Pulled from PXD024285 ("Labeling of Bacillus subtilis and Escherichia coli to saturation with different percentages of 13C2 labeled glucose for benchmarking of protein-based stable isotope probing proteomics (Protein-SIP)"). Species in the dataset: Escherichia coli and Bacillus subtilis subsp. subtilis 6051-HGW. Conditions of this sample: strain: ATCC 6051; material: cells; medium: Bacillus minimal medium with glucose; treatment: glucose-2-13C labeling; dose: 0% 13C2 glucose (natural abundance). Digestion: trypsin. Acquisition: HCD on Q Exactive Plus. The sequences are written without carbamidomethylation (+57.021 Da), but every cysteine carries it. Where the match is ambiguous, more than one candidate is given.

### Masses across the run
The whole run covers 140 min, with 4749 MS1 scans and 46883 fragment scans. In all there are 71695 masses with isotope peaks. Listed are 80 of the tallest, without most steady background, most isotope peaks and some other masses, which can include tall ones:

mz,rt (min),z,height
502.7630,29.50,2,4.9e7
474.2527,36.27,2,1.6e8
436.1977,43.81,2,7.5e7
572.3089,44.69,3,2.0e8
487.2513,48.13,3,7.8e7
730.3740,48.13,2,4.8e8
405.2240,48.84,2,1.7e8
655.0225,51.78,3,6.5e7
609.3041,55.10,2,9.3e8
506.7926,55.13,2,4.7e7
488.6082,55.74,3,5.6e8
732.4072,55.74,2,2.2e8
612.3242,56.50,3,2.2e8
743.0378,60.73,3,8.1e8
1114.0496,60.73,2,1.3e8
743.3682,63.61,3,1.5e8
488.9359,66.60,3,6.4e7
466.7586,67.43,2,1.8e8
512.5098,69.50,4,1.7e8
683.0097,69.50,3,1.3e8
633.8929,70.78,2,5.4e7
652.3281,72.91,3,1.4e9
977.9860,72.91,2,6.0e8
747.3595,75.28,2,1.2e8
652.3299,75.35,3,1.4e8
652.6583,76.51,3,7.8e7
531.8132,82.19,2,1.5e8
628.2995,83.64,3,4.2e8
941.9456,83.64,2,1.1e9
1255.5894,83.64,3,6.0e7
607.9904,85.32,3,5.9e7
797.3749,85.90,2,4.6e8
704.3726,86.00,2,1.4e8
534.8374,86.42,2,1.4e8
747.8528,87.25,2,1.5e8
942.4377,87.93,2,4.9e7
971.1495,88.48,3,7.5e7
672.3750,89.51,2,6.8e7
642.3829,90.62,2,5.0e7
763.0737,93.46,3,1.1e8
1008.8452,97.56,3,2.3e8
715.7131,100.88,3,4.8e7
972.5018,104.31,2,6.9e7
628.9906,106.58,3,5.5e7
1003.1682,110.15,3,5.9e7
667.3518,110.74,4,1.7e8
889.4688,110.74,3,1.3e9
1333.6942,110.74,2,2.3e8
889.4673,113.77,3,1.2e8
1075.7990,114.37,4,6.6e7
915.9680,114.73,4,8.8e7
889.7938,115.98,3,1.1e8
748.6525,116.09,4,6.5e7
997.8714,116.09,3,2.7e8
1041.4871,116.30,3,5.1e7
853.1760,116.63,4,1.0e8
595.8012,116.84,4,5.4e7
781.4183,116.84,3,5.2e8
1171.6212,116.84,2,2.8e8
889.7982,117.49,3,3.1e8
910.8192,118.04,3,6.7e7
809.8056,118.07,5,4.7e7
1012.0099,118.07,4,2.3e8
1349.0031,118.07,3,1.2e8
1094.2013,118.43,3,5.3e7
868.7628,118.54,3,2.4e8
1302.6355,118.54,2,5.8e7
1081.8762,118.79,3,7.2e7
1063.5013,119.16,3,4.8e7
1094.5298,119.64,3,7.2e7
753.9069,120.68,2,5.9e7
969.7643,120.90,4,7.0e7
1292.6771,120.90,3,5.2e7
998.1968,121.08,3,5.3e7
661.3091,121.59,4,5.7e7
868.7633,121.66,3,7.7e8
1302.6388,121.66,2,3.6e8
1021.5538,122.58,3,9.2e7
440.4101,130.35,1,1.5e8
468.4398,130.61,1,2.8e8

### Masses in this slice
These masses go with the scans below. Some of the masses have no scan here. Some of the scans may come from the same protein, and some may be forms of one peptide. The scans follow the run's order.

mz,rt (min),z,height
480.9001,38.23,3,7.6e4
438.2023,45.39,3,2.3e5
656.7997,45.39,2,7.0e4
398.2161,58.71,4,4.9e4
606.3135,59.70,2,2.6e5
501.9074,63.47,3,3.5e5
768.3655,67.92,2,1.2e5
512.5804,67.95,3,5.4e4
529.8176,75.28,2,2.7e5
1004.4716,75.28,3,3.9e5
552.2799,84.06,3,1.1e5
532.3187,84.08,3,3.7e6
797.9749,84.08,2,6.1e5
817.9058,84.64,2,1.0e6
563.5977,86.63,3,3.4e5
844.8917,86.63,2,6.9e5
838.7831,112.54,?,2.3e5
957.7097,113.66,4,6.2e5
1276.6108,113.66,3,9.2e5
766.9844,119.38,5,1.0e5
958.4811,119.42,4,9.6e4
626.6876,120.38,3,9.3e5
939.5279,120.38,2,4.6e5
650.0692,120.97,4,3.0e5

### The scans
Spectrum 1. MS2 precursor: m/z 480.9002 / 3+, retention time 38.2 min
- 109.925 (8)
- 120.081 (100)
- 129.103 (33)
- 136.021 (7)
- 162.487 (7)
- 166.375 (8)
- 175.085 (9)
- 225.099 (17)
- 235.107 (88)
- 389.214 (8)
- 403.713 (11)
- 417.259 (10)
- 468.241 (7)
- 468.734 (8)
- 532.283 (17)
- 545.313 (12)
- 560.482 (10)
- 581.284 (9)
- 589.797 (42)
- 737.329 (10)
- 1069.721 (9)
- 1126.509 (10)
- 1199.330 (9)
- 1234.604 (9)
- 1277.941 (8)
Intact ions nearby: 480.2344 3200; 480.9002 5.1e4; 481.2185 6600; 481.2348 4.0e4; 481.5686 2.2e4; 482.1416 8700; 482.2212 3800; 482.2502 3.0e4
Candidates:
1. DFDKENFQNRK, firm
Protein: Peptidase T (pepT, P55179)
Explained peaks: 417.259 = y3 +NRK, 545.313 = y4 +Q, 403.713 = y6++ +NF, 468.241 = y7++ +E, 532.283 = y8++ +K, 589.797 = y9++ +D, 129.103 = y1-H2O, 581.284 = y9-NH3++, 235.107 = a2, 120.081 = immonium F

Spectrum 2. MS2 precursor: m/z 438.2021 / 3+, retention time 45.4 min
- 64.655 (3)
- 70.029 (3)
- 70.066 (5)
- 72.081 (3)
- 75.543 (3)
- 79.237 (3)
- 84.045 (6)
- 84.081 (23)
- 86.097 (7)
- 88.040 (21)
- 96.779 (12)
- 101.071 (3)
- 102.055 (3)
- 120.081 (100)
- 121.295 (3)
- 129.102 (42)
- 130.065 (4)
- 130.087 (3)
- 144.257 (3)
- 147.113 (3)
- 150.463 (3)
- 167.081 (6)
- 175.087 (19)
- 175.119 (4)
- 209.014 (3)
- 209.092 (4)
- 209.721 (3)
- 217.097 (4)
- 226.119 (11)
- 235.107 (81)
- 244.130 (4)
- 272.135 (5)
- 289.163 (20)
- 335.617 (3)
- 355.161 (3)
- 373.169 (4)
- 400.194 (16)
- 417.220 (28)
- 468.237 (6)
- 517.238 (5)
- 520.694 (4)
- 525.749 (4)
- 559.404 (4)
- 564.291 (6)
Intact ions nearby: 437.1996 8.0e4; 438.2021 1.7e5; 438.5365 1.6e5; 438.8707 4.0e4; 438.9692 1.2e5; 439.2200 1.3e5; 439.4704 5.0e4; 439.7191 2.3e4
Compared with scan 1, the neutral mass is about 128.09 Da lighter. Moved by the same mass, divided by the ion's charge: that scan's y3 to 289.163 (y2 here), y4 to 417.220 (y3 here), y8++ to 468.237 (y7++ here), y9++ to 525.749 (y8++ here).
Candidates:
1. DFDKENFQNR, firm
Protein: Peptidase T (pepT, P55179)
Explained peaks: 175.119 = y1 +R, 289.163 = y2 +N, 417.220 = y3 +Q, 564.291 = y4 +F, 468.237 = y7++ +KEN, 525.749 = y8++ +D, 272.135 = y2-NH3, 400.194 = y3-NH3, 517.238 = y8-NH3++, 88.040 = a1, 235.107 = a2, 244.130 = int(DK), 355.161 = int(DKE-H2O), 373.169 = int(DKE), 84.045 = immonium E-H2O, 84.081 = immonium K-NH3, 101.071 = immonium Q, 102.055 = immonium E, 120.081 = immonium F

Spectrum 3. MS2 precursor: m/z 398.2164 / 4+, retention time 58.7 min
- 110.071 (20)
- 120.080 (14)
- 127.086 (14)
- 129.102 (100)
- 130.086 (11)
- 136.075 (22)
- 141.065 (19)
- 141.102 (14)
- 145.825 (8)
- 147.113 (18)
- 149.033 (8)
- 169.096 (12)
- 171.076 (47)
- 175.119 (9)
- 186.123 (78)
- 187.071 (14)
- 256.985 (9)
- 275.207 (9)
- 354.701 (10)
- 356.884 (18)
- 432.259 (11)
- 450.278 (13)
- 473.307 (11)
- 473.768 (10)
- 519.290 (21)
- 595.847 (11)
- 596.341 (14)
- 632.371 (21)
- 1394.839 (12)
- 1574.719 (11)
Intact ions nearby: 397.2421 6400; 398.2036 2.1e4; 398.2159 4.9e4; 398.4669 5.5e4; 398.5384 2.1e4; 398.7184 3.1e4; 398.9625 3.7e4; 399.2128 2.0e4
Candidates: unknown

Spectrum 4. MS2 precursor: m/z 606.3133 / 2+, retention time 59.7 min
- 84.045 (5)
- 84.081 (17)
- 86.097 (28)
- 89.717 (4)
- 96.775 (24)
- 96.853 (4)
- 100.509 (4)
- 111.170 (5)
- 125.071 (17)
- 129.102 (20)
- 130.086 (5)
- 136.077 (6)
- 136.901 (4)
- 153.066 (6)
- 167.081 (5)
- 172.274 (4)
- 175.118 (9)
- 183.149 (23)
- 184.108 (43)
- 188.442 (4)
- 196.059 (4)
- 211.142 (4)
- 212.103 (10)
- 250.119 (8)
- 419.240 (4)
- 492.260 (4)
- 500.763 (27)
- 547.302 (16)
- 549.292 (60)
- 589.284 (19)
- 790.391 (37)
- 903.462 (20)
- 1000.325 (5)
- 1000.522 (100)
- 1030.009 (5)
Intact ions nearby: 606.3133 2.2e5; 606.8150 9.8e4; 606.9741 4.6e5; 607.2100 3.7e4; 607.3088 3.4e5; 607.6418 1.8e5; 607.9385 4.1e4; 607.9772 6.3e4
Candidates:
1. NPPINEQMLR, firm
Protein: UPF0154 protein YneF (yneF, P45708)
Explained peaks: 175.118 = y1 +R, 419.240 = y3 +ML, 547.302 = y4 +Q, 790.391 = y6 +NE, 903.462 = y7 +I, 1000.522 = y8 +P, 500.763 = y8++, 549.292 = y9++ +P, 212.103 = b2 +NP, 184.108 = a2, 183.149 = int(PI-CO), 211.142 = int(PI), 84.045 = immonium E-H2O, 86.097 = immonium L/I

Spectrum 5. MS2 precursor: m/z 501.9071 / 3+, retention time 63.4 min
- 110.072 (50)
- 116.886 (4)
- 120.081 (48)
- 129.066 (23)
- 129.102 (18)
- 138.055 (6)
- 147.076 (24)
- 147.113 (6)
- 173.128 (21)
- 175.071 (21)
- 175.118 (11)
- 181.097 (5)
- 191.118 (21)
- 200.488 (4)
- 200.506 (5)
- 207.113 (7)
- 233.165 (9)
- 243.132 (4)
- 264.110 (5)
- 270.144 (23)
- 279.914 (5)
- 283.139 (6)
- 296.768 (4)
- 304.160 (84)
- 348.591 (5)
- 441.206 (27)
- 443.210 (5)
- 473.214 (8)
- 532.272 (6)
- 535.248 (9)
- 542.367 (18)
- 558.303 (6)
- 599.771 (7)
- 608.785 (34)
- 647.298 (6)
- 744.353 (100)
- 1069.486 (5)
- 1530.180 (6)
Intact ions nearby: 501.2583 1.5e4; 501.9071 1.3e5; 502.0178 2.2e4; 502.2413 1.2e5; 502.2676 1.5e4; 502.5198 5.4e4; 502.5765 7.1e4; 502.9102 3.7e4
Candidates:
1. SSLFSTHPDLDER, firm
Protein: Protease HtpX homolog (htpX, O31657)
Explained peaks: 175.118 = y1 +R, 304.160 = y2 +E, 532.272 = y4 +LD, 647.298 = y5 +D, 744.353 = y6 +P, 441.206 = y7++ +H, 1069.486 = y9 +ST, 535.248 = y9++, 608.785 = y10++ +F, 175.071 = b2 +SS, 599.771 = y10-H2O++, 270.144 = b3-H2O, 147.076 = a2, 473.214 = int(FSTH), 110.072 = immonium H, 120.081 = immonium F

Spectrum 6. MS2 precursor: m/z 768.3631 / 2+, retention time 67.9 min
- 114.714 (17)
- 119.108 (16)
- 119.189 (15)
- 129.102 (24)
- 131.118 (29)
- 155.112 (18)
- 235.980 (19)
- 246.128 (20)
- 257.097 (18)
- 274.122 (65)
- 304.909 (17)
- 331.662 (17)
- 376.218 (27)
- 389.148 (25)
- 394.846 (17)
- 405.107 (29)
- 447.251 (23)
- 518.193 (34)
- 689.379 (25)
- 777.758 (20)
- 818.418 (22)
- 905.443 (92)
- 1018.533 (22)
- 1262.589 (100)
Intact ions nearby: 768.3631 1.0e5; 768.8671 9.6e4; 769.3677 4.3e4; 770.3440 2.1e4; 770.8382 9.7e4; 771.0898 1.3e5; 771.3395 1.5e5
Candidates:
1. ICDELSEELATQK, firm
Protein: Uncharacterized protein YhaI (yhaI, O07517)
Explained peaks: 376.218 = y3 +TQK, 447.251 = y4 +A, 689.379 = y6 +EL, 818.418 = y7 +E, 905.443 = y8 +S, 1018.533 = y9 +L, 1262.589 = y11 +DE, 274.122 = b2 +IC, 389.148 = b3 +D, 518.193 = b4 +E, 129.102 = y1-H2O, 246.128 = a2, 405.107 = int(CDE)

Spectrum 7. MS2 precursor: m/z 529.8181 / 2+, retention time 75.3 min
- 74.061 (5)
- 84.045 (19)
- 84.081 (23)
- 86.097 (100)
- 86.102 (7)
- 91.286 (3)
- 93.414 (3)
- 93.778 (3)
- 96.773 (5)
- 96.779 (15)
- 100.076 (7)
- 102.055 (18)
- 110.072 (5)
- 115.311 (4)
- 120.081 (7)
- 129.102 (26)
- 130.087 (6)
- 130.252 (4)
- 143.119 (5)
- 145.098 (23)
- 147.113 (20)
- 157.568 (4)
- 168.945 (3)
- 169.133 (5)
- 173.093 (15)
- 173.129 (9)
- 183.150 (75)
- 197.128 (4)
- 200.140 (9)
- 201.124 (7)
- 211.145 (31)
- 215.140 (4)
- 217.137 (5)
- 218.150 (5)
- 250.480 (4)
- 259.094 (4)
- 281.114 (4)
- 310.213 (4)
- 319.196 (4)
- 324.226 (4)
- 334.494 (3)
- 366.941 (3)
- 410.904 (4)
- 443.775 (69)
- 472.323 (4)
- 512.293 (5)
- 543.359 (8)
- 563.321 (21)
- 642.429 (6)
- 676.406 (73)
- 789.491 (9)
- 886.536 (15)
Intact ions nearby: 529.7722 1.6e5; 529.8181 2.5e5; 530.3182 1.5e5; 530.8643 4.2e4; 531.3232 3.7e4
Candidates:
1. ATPIIMLTAK, firm
Protein: Transcriptional regulatory protein ResD (resD, P35163)
Explained peaks: 147.113 = y1 +K, 218.150 = y2 +A, 319.196 = y3 +T, 563.321 = y5 +ML, 676.406 = y6 +I, 789.491 = y7 +I, 886.536 = y8 +P, 443.775 = y8++, 173.093 = b2 +AT, 129.102 = y1-H2O, 130.087 = y1-NH3, 200.140 = y2-H2O, 201.124 = y2-NH3, 145.098 = a2, 183.150 = int(PI-CO), 197.128 = int(LT-H2O), 211.145 = int(PI), 215.140 = int(LT), 324.226 = int(PII), 74.061 = immonium T, 84.081 = immonium K-NH3, 86.097 = immonium L/I

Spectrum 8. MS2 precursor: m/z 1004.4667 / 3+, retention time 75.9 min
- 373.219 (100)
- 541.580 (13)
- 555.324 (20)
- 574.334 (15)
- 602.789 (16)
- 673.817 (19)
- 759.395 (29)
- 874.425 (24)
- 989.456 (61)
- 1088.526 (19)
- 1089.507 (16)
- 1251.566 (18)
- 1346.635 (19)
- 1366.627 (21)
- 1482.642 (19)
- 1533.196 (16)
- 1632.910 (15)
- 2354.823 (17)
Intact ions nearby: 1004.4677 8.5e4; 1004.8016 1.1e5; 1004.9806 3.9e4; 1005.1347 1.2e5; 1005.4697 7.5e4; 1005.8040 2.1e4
Candidates:
1. KAQNLYEDQNAALADDYVDDGESLPTR, good
Protein: Uncharacterized protein YpbE (ypbE, P50731)
Explained peaks: 373.219 = y3 +PTR, 759.395 = y7, 874.425 = y8 +D, 989.456 = y9 +D, 1088.526 = y10 +V, 1251.566 = y11 +Y, 1366.627 = y12 +D, 555.324 = b5, 602.789 = b10++, 1346.635 = b12 +AA, 673.817 = b12++

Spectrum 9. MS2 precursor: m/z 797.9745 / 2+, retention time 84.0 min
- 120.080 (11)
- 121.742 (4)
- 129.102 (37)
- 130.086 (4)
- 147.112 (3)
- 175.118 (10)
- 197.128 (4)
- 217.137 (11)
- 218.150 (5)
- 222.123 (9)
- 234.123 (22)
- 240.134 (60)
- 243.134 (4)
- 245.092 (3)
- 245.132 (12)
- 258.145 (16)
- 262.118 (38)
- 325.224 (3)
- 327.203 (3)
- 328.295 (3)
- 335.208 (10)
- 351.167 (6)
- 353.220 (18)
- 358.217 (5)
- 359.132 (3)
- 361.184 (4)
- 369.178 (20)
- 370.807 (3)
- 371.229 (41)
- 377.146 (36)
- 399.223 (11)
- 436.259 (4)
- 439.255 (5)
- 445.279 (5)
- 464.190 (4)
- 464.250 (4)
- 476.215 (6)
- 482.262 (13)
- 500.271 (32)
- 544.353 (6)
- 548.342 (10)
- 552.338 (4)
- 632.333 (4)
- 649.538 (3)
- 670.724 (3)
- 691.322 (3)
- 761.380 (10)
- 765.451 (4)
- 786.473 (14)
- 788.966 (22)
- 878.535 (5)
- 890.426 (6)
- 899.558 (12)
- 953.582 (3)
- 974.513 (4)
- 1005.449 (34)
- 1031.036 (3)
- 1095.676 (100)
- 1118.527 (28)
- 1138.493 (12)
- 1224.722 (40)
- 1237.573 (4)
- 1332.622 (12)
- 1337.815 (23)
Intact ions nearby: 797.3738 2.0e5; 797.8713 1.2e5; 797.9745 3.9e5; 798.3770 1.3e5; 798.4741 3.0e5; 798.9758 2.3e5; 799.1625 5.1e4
Candidates:
1. EKIEPVIEIVNIAK, firm
Protein: Peptidase T (pepT, P55179)
Explained peaks: 147.112 = y1 +K, 218.150 = y2 +A, 445.279 = y4 +NI, 544.353 = y5 +V, 786.473 = y7 +EI, 899.558 = y8 +I, 1095.676 = y10 +PV, 548.342 = y10++, 1224.722 = y11 +E, 1337.815 = y12 +I, 258.145 = b2 +EK, 371.229 = b3 +I, 500.271 = b4 +E, 129.102 = y1-H2O, 130.086 = y1-NH3, 240.134 = b2-H2O, 353.220 = b3-H2O, 482.262 = b4-H2O, 788.966 = prec-H2O++, 197.128 = int(PV), 243.134 = int(IE), 327.203 = int(IVN), 439.255 = int(IEPV), 552.338 = int(PVIEI)
Likely also present: NFDVLDEETGLADR, charge 2, m/z 797.37; its peaks: 175.118 = y1, 262.118 = b2, 361.184 = y3, 377.146 = b3, 476.215 = b4, 632.333 = y6, 761.380 = y7, 890.426 = y8, 1005.449 = y9, 1118.527 = y10, 1332.622 = y12

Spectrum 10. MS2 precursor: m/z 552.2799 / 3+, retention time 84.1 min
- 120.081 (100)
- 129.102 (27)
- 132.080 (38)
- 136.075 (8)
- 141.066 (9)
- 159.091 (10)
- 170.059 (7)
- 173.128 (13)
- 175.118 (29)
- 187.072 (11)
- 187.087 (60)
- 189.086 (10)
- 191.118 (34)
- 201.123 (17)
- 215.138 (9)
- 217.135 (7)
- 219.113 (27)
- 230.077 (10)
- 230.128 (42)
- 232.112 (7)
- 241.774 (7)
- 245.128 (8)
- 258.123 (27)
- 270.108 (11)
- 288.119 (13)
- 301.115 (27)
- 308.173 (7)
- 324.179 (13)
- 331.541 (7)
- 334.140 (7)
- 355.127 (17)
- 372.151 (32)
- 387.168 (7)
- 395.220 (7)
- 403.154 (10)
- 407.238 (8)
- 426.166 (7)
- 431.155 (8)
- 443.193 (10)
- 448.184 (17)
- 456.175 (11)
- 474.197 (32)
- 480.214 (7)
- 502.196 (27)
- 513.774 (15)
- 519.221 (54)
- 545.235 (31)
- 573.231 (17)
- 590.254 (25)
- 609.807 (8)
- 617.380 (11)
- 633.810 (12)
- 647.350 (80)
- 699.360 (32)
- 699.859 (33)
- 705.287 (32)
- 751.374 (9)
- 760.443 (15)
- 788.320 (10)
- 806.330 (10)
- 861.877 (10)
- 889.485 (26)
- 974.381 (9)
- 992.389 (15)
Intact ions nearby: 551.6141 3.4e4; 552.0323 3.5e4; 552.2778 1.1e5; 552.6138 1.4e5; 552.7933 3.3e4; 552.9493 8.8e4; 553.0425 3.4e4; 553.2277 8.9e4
Candidates:
1. AWLEEHEIPFVER, firm
Protein: Global transcriptional regulator Spx (spx, O31602)
Explained peaks: 175.118 = y1 +R, 647.350 = y5, 324.179 = y5++, 760.443 = y6 +I, 889.485 = y7 +E, 513.774 = y8++ +H, 699.360 = y11++ +LEE, 258.123 = b2 +AW, 633.810 = y10-H2O++, 230.128 = a2, 120.081 = immonium F, 159.091 = immonium W, 699.859 = y11++ isotope

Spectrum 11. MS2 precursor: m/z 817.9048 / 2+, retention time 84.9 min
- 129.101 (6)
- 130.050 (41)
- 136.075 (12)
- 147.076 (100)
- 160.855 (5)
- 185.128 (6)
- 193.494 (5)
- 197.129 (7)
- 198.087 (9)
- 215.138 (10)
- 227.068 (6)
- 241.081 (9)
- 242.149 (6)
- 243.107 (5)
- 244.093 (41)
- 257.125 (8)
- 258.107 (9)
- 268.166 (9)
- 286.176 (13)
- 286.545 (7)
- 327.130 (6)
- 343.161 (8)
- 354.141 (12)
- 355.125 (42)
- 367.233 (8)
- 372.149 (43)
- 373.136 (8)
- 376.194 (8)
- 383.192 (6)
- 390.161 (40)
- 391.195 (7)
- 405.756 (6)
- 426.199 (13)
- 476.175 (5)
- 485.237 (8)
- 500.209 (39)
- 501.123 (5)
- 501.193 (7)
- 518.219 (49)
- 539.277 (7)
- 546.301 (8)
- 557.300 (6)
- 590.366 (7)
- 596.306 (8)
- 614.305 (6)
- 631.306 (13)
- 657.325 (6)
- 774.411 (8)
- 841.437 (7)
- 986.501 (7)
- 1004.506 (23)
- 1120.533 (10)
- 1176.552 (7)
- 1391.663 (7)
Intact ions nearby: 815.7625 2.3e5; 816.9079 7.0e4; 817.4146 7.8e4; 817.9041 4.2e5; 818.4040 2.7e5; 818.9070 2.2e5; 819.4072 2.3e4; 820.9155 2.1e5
Candidates: no reliable match

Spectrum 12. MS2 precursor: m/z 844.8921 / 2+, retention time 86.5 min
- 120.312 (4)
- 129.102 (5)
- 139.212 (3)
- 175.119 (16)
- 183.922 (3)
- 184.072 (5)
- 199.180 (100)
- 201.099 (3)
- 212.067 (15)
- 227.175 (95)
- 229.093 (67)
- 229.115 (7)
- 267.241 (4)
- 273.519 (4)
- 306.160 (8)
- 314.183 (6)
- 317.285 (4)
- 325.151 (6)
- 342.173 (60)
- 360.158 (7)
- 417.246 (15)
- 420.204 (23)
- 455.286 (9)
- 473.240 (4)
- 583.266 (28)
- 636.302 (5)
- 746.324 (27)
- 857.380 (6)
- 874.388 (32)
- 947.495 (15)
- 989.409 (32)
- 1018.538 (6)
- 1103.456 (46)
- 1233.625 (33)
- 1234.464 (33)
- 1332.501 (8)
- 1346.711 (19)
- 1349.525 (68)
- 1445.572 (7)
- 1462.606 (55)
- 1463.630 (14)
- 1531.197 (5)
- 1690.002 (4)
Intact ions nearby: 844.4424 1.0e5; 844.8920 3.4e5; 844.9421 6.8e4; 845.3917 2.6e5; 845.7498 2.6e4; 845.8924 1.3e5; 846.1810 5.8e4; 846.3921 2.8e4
Candidates:
1. ILLDMNDQYYNMR, firm
Protein: Peptidase T (pepT, P55179)
Explained peaks: 175.119 = y1 +R, 306.160 = y2 +M, 420.204 = y3 +N, 583.266 = y4 +Y, 746.324 = y5 +Y, 874.388 = y6 +Q, 989.409 = y7 +D, 1103.456 = y8 +N, 1349.525 = y10 +DM, 1462.606 = y11 +L, 227.175 = b2 +IL, 455.286 = b4 +LD, 1332.501 = y10-NH3, 1445.572 = y11-NH3, 199.180 = a2, 360.158 = int(LDM), 473.240 = int(LLDM)

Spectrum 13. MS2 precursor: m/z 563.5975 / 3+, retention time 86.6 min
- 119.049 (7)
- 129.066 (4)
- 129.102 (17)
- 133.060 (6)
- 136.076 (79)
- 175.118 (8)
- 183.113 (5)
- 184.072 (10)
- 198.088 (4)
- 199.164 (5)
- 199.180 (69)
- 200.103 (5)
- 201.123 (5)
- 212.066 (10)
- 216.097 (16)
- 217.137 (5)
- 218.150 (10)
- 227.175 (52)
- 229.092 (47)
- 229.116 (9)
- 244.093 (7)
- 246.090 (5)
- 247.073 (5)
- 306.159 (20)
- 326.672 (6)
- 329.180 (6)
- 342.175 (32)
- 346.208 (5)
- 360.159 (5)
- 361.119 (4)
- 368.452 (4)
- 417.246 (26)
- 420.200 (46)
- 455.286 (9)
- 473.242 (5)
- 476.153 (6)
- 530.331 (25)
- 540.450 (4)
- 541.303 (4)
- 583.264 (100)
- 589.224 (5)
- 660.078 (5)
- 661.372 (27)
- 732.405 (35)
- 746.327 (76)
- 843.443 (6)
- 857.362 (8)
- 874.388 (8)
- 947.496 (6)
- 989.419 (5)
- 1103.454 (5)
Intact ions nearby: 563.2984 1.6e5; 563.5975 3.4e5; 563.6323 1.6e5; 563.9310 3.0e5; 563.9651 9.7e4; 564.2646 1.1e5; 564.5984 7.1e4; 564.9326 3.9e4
The same neutral mass as scan 12, at another charge and at about the same time. Shared peaks include that scan's y1, y2, y3, y4, y5, y6, y7 and y8.
Candidates:
1. ILLDMNDQYYNMR, firm
Protein: Peptidase T (pepT, P55179)
Explained peaks: 175.118 = y1 +R, 306.159 = y2 +M, 420.200 = y3 +N, 583.264 = y4 +Y, 746.327 = y5 +Y, 874.388 = y6 +Q, 989.419 = y7 +D, 1103.454 = y8 +N, 227.175 = b2 +IL, 455.286 = b4 +LD, 857.362 = y6-NH3, 199.180 = a2, 201.123 = int(LD-CO), 216.097 = int(DQ-CO), 229.116 = int(LD), 244.093 = int(DQ), 246.090 = int(MN), 247.073 = int(DM), 360.159 = int(LDM), 361.119 = int(DMN), 473.242 = int(LLDM), 136.076 = immonium Y

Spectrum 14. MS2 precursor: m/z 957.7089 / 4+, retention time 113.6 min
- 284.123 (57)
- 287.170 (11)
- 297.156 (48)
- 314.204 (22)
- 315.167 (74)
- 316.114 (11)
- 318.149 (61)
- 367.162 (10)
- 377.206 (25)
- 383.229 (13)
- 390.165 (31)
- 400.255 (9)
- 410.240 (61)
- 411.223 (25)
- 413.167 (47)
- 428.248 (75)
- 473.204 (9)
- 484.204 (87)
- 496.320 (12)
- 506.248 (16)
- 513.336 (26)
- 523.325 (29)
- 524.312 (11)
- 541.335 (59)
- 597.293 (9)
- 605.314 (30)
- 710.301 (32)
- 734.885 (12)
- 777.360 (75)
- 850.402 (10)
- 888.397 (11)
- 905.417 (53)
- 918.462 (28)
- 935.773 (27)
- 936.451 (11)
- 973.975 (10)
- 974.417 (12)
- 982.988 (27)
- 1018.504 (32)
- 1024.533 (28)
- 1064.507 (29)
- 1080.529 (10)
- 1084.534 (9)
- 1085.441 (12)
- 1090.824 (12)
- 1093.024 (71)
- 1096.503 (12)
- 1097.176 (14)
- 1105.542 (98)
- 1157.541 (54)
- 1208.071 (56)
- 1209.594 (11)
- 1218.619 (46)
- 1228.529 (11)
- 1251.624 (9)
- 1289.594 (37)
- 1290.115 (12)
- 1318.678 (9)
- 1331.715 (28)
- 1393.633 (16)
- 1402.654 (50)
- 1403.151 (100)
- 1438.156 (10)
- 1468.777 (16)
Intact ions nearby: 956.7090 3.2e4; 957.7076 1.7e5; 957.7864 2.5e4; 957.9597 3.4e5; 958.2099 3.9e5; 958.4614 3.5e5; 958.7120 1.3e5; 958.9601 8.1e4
Candidates:
1. LNSLLPADEAPEYTEGYEGFYHLLSIQGDVEETK, firm
Protein: Peptidase T (pepT, P55179)
Explained peaks: 377.206 = y3 +ETK, 506.248 = y4 +E, 605.314 = y5 +V, 777.360 = y7 +GD, 905.417 = y8 +Q, 1018.504 = y9 +I, 1105.542 = y10 +S, 1218.619 = y11 +L, 1331.715 = y12 +L, 1468.777 = y13 +H, 734.885 = y13++, 918.462 = y16++ +GFY, 982.988 = y17++ +E, 1064.507 = y18++ +Y, 1093.024 = y19++ +G, 1157.541 = y20++ +E, 1208.071 = y21++ +T, 1289.594 = y22++ +Y, 1402.654 = y24++ +PE, 1438.156 = y25++ +A, 1096.503 = y29+++, 315.167 = b3 +LNS, 428.248 = b4 +L, 541.335 = b5 +L, 1024.533 = b10, 888.397 = y8-NH3, 973.975 = y17-H2O++, 1393.633 = y24-H2O++, 297.156 = b3-H2O, 410.240 = b4-H2O, 411.223 = b4-NH3, 523.325 = b5-H2O, 524.312 = b5-NH3, 936.451 = b9-NH3, 287.170 = a3, 400.255 = a4, 513.336 = a5, 284.123 = int(PAD), 316.114 = int(ADE), 390.165 = int(PEY), 413.167 = int(PADE), 484.204 = int(PADEA), 1403.151 = y24++ isotope

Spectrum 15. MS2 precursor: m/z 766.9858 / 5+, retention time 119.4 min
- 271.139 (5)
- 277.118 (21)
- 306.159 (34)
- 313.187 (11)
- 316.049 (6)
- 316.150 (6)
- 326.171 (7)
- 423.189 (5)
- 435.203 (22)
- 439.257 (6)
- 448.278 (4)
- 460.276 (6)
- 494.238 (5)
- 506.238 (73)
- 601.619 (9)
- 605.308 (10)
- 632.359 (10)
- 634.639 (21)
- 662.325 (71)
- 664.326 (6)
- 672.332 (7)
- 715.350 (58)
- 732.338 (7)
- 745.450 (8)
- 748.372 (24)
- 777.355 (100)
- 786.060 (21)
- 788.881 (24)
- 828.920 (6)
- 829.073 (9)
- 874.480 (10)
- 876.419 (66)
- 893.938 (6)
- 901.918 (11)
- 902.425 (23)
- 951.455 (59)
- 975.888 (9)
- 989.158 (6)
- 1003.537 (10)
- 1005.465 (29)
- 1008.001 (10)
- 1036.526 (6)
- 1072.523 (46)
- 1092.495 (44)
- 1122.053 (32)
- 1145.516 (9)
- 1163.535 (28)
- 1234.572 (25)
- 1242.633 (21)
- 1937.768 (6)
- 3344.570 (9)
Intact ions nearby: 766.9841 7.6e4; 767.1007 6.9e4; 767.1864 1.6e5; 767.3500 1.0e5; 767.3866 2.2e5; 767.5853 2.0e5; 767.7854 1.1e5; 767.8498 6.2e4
Candidates:
1. MDHEDTHLGKVEIAPEVIEVIAGIAASEVDGVAEMR, firm
Protein: Uncharacterized protein YqhY (yqhY, P54519)
Explained peaks: 306.159 = y2 +MR, 435.203 = y3 +E, 506.238 = y4 +A, 605.308 = y5 +V, 662.325 = y6 +G, 777.355 = y7 +D, 876.419 = y8 +V, 1005.465 = y9 +E, 1092.495 = y10 +S, 1163.535 = y11 +A, 1234.572 = y12 +A, 788.881 = b14++, 901.918 = b16++ +PE, 601.619 = b16+++, 951.455 = b17++ +V, 634.639 = b17+++, 1008.001 = b18++ +I, 672.332 = b18+++, 1072.523 = b19++ +E, 715.350 = b19+++, 1122.053 = b20++ +V, 748.372 = b20+++, 786.060 = b21+++ +I, 1242.633 = b23++ +AG, 494.238 = y9-H2O++, 1145.516 = y11-H2O, 313.187 = int(AGIA), 316.150 = int(SEV), 326.171 = int(PEV), 439.257 = int(PEVI), 902.425 = b16++ isotope

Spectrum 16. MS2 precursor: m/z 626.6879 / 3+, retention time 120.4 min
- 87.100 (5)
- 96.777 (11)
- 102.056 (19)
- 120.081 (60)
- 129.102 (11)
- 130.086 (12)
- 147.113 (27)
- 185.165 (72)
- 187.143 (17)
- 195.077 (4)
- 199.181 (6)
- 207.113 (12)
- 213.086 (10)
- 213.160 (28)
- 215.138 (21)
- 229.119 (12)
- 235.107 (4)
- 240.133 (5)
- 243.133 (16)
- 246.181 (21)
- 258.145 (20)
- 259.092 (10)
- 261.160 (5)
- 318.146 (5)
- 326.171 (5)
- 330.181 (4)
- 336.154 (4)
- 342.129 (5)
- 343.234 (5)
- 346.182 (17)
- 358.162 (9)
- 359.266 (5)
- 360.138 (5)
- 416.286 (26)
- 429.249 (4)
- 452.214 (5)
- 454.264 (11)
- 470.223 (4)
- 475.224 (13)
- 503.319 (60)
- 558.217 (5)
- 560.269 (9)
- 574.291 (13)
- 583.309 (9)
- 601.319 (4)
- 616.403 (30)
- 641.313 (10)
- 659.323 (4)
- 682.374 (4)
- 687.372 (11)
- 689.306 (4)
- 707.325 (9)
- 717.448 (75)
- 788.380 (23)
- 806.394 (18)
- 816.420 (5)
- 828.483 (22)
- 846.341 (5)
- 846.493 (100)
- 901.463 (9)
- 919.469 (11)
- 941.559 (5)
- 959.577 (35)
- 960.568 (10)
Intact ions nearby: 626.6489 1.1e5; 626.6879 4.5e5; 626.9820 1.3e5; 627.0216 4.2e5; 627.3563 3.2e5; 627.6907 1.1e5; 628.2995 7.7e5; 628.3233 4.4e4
Candidates:
1. LVEETSFLIETLSGLVK, firm
Protein: Diaminopimelate epimerase (dapF, O32114)
Explained peaks: 147.113 = y1 +K, 246.181 = y2 +V, 359.266 = y3 +L, 416.286 = y4 +G, 503.319 = y5 +S, 616.403 = y6 +L, 717.448 = y7 +T, 846.493 = y8 +E, 959.577 = y9 +I, 213.160 = b2 +LV, 659.323 = b6, 806.394 = b7 +F, 919.469 = b8 +L, 129.102 = y1-H2O, 130.086 = y1-NH3, 828.483 = y8-H2O, 941.559 = y9-H2O, 641.313 = b6-H2O, 788.380 = b7-H2O, 901.463 = b8-H2O, 185.165 = a2, 187.143 = int(TL-CO), 207.113 = int(SF-CO), 215.138 = int(TL), 229.119 = int(VE), 235.107 = int(SF), 240.133 = int(LSG-H2O), 243.133 = int(IE), 258.145 = int(LSG), 259.092 = int(EE), 261.160 = int(FL), 318.146 = int(TSF-H2O), 336.154 = int(TSF), 342.129 = int(EET-H2O), 358.162 = int(VEE), 360.138 = int(EET), 102.056 = immonium E, 120.081 = immonium F

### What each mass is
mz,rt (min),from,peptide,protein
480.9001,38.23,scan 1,DFDKENFQNRK,pepT
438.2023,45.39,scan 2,DFDKENFQNR,pepT
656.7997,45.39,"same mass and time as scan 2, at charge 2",DFDKENFQNR,pepT
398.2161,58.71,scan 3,not assigned,-
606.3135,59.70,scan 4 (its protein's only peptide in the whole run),NPPINEQMLR,yneF (rests on one peptide)
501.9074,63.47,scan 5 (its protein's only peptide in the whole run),SSLFSTHPDLDER,htpX (rests on one peptide)
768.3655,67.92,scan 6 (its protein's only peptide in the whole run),ICDELSEELATQK,yhaI (rests on one peptide)
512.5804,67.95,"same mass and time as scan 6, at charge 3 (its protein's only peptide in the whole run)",ICDELSEELATQK,yhaI (rests on one peptide)
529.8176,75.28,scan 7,ATPIIMLTAK,resD
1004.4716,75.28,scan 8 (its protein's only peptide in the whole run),KAQNLYEDQNAALADDYVDDGESLPTR,ypbE (rests on one peptide)
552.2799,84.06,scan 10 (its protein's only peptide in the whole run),AWLEEHEIPFVER,spx (rests on one peptide)
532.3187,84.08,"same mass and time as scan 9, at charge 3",EKIEPVIEIVNIAK,pepT
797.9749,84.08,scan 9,EKIEPVIEIVNIAK,pepT
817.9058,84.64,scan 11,not assigned,-
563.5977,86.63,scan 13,ILLDMNDQYYNMR,pepT
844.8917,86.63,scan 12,ILLDMNDQYYNMR,pepT
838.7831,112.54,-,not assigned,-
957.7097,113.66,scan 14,LNSLLPADEAPEYTEGYEGFYHLLSIQGDVEETK,pepT
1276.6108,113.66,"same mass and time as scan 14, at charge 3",LNSLLPADEAPEYTEGYEGFYHLLSIQGDVEETK,pepT
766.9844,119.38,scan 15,MDHEDTHLGKVEIAPEVIEVIAGIAASEVDGVAEMR,yqhY
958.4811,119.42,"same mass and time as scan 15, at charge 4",MDHEDTHLGKVEIAPEVIEVIAGIAASEVDGVAEMR,yqhY
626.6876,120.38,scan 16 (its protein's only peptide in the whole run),LVEETSFLIETLSGLVK,dapF (rests on one peptide)
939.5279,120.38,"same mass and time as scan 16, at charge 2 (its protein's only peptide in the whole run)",LVEETSFLIETLSGLVK,dapF (rests on one peptide)
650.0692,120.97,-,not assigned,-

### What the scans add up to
- Scans 1, 2, 9, 12, 13 and 14: 5 peptides of Peptidase T (pepT, P55179). These scans cover residues 244-277, 284-294 and 313-339 of its 410 residues.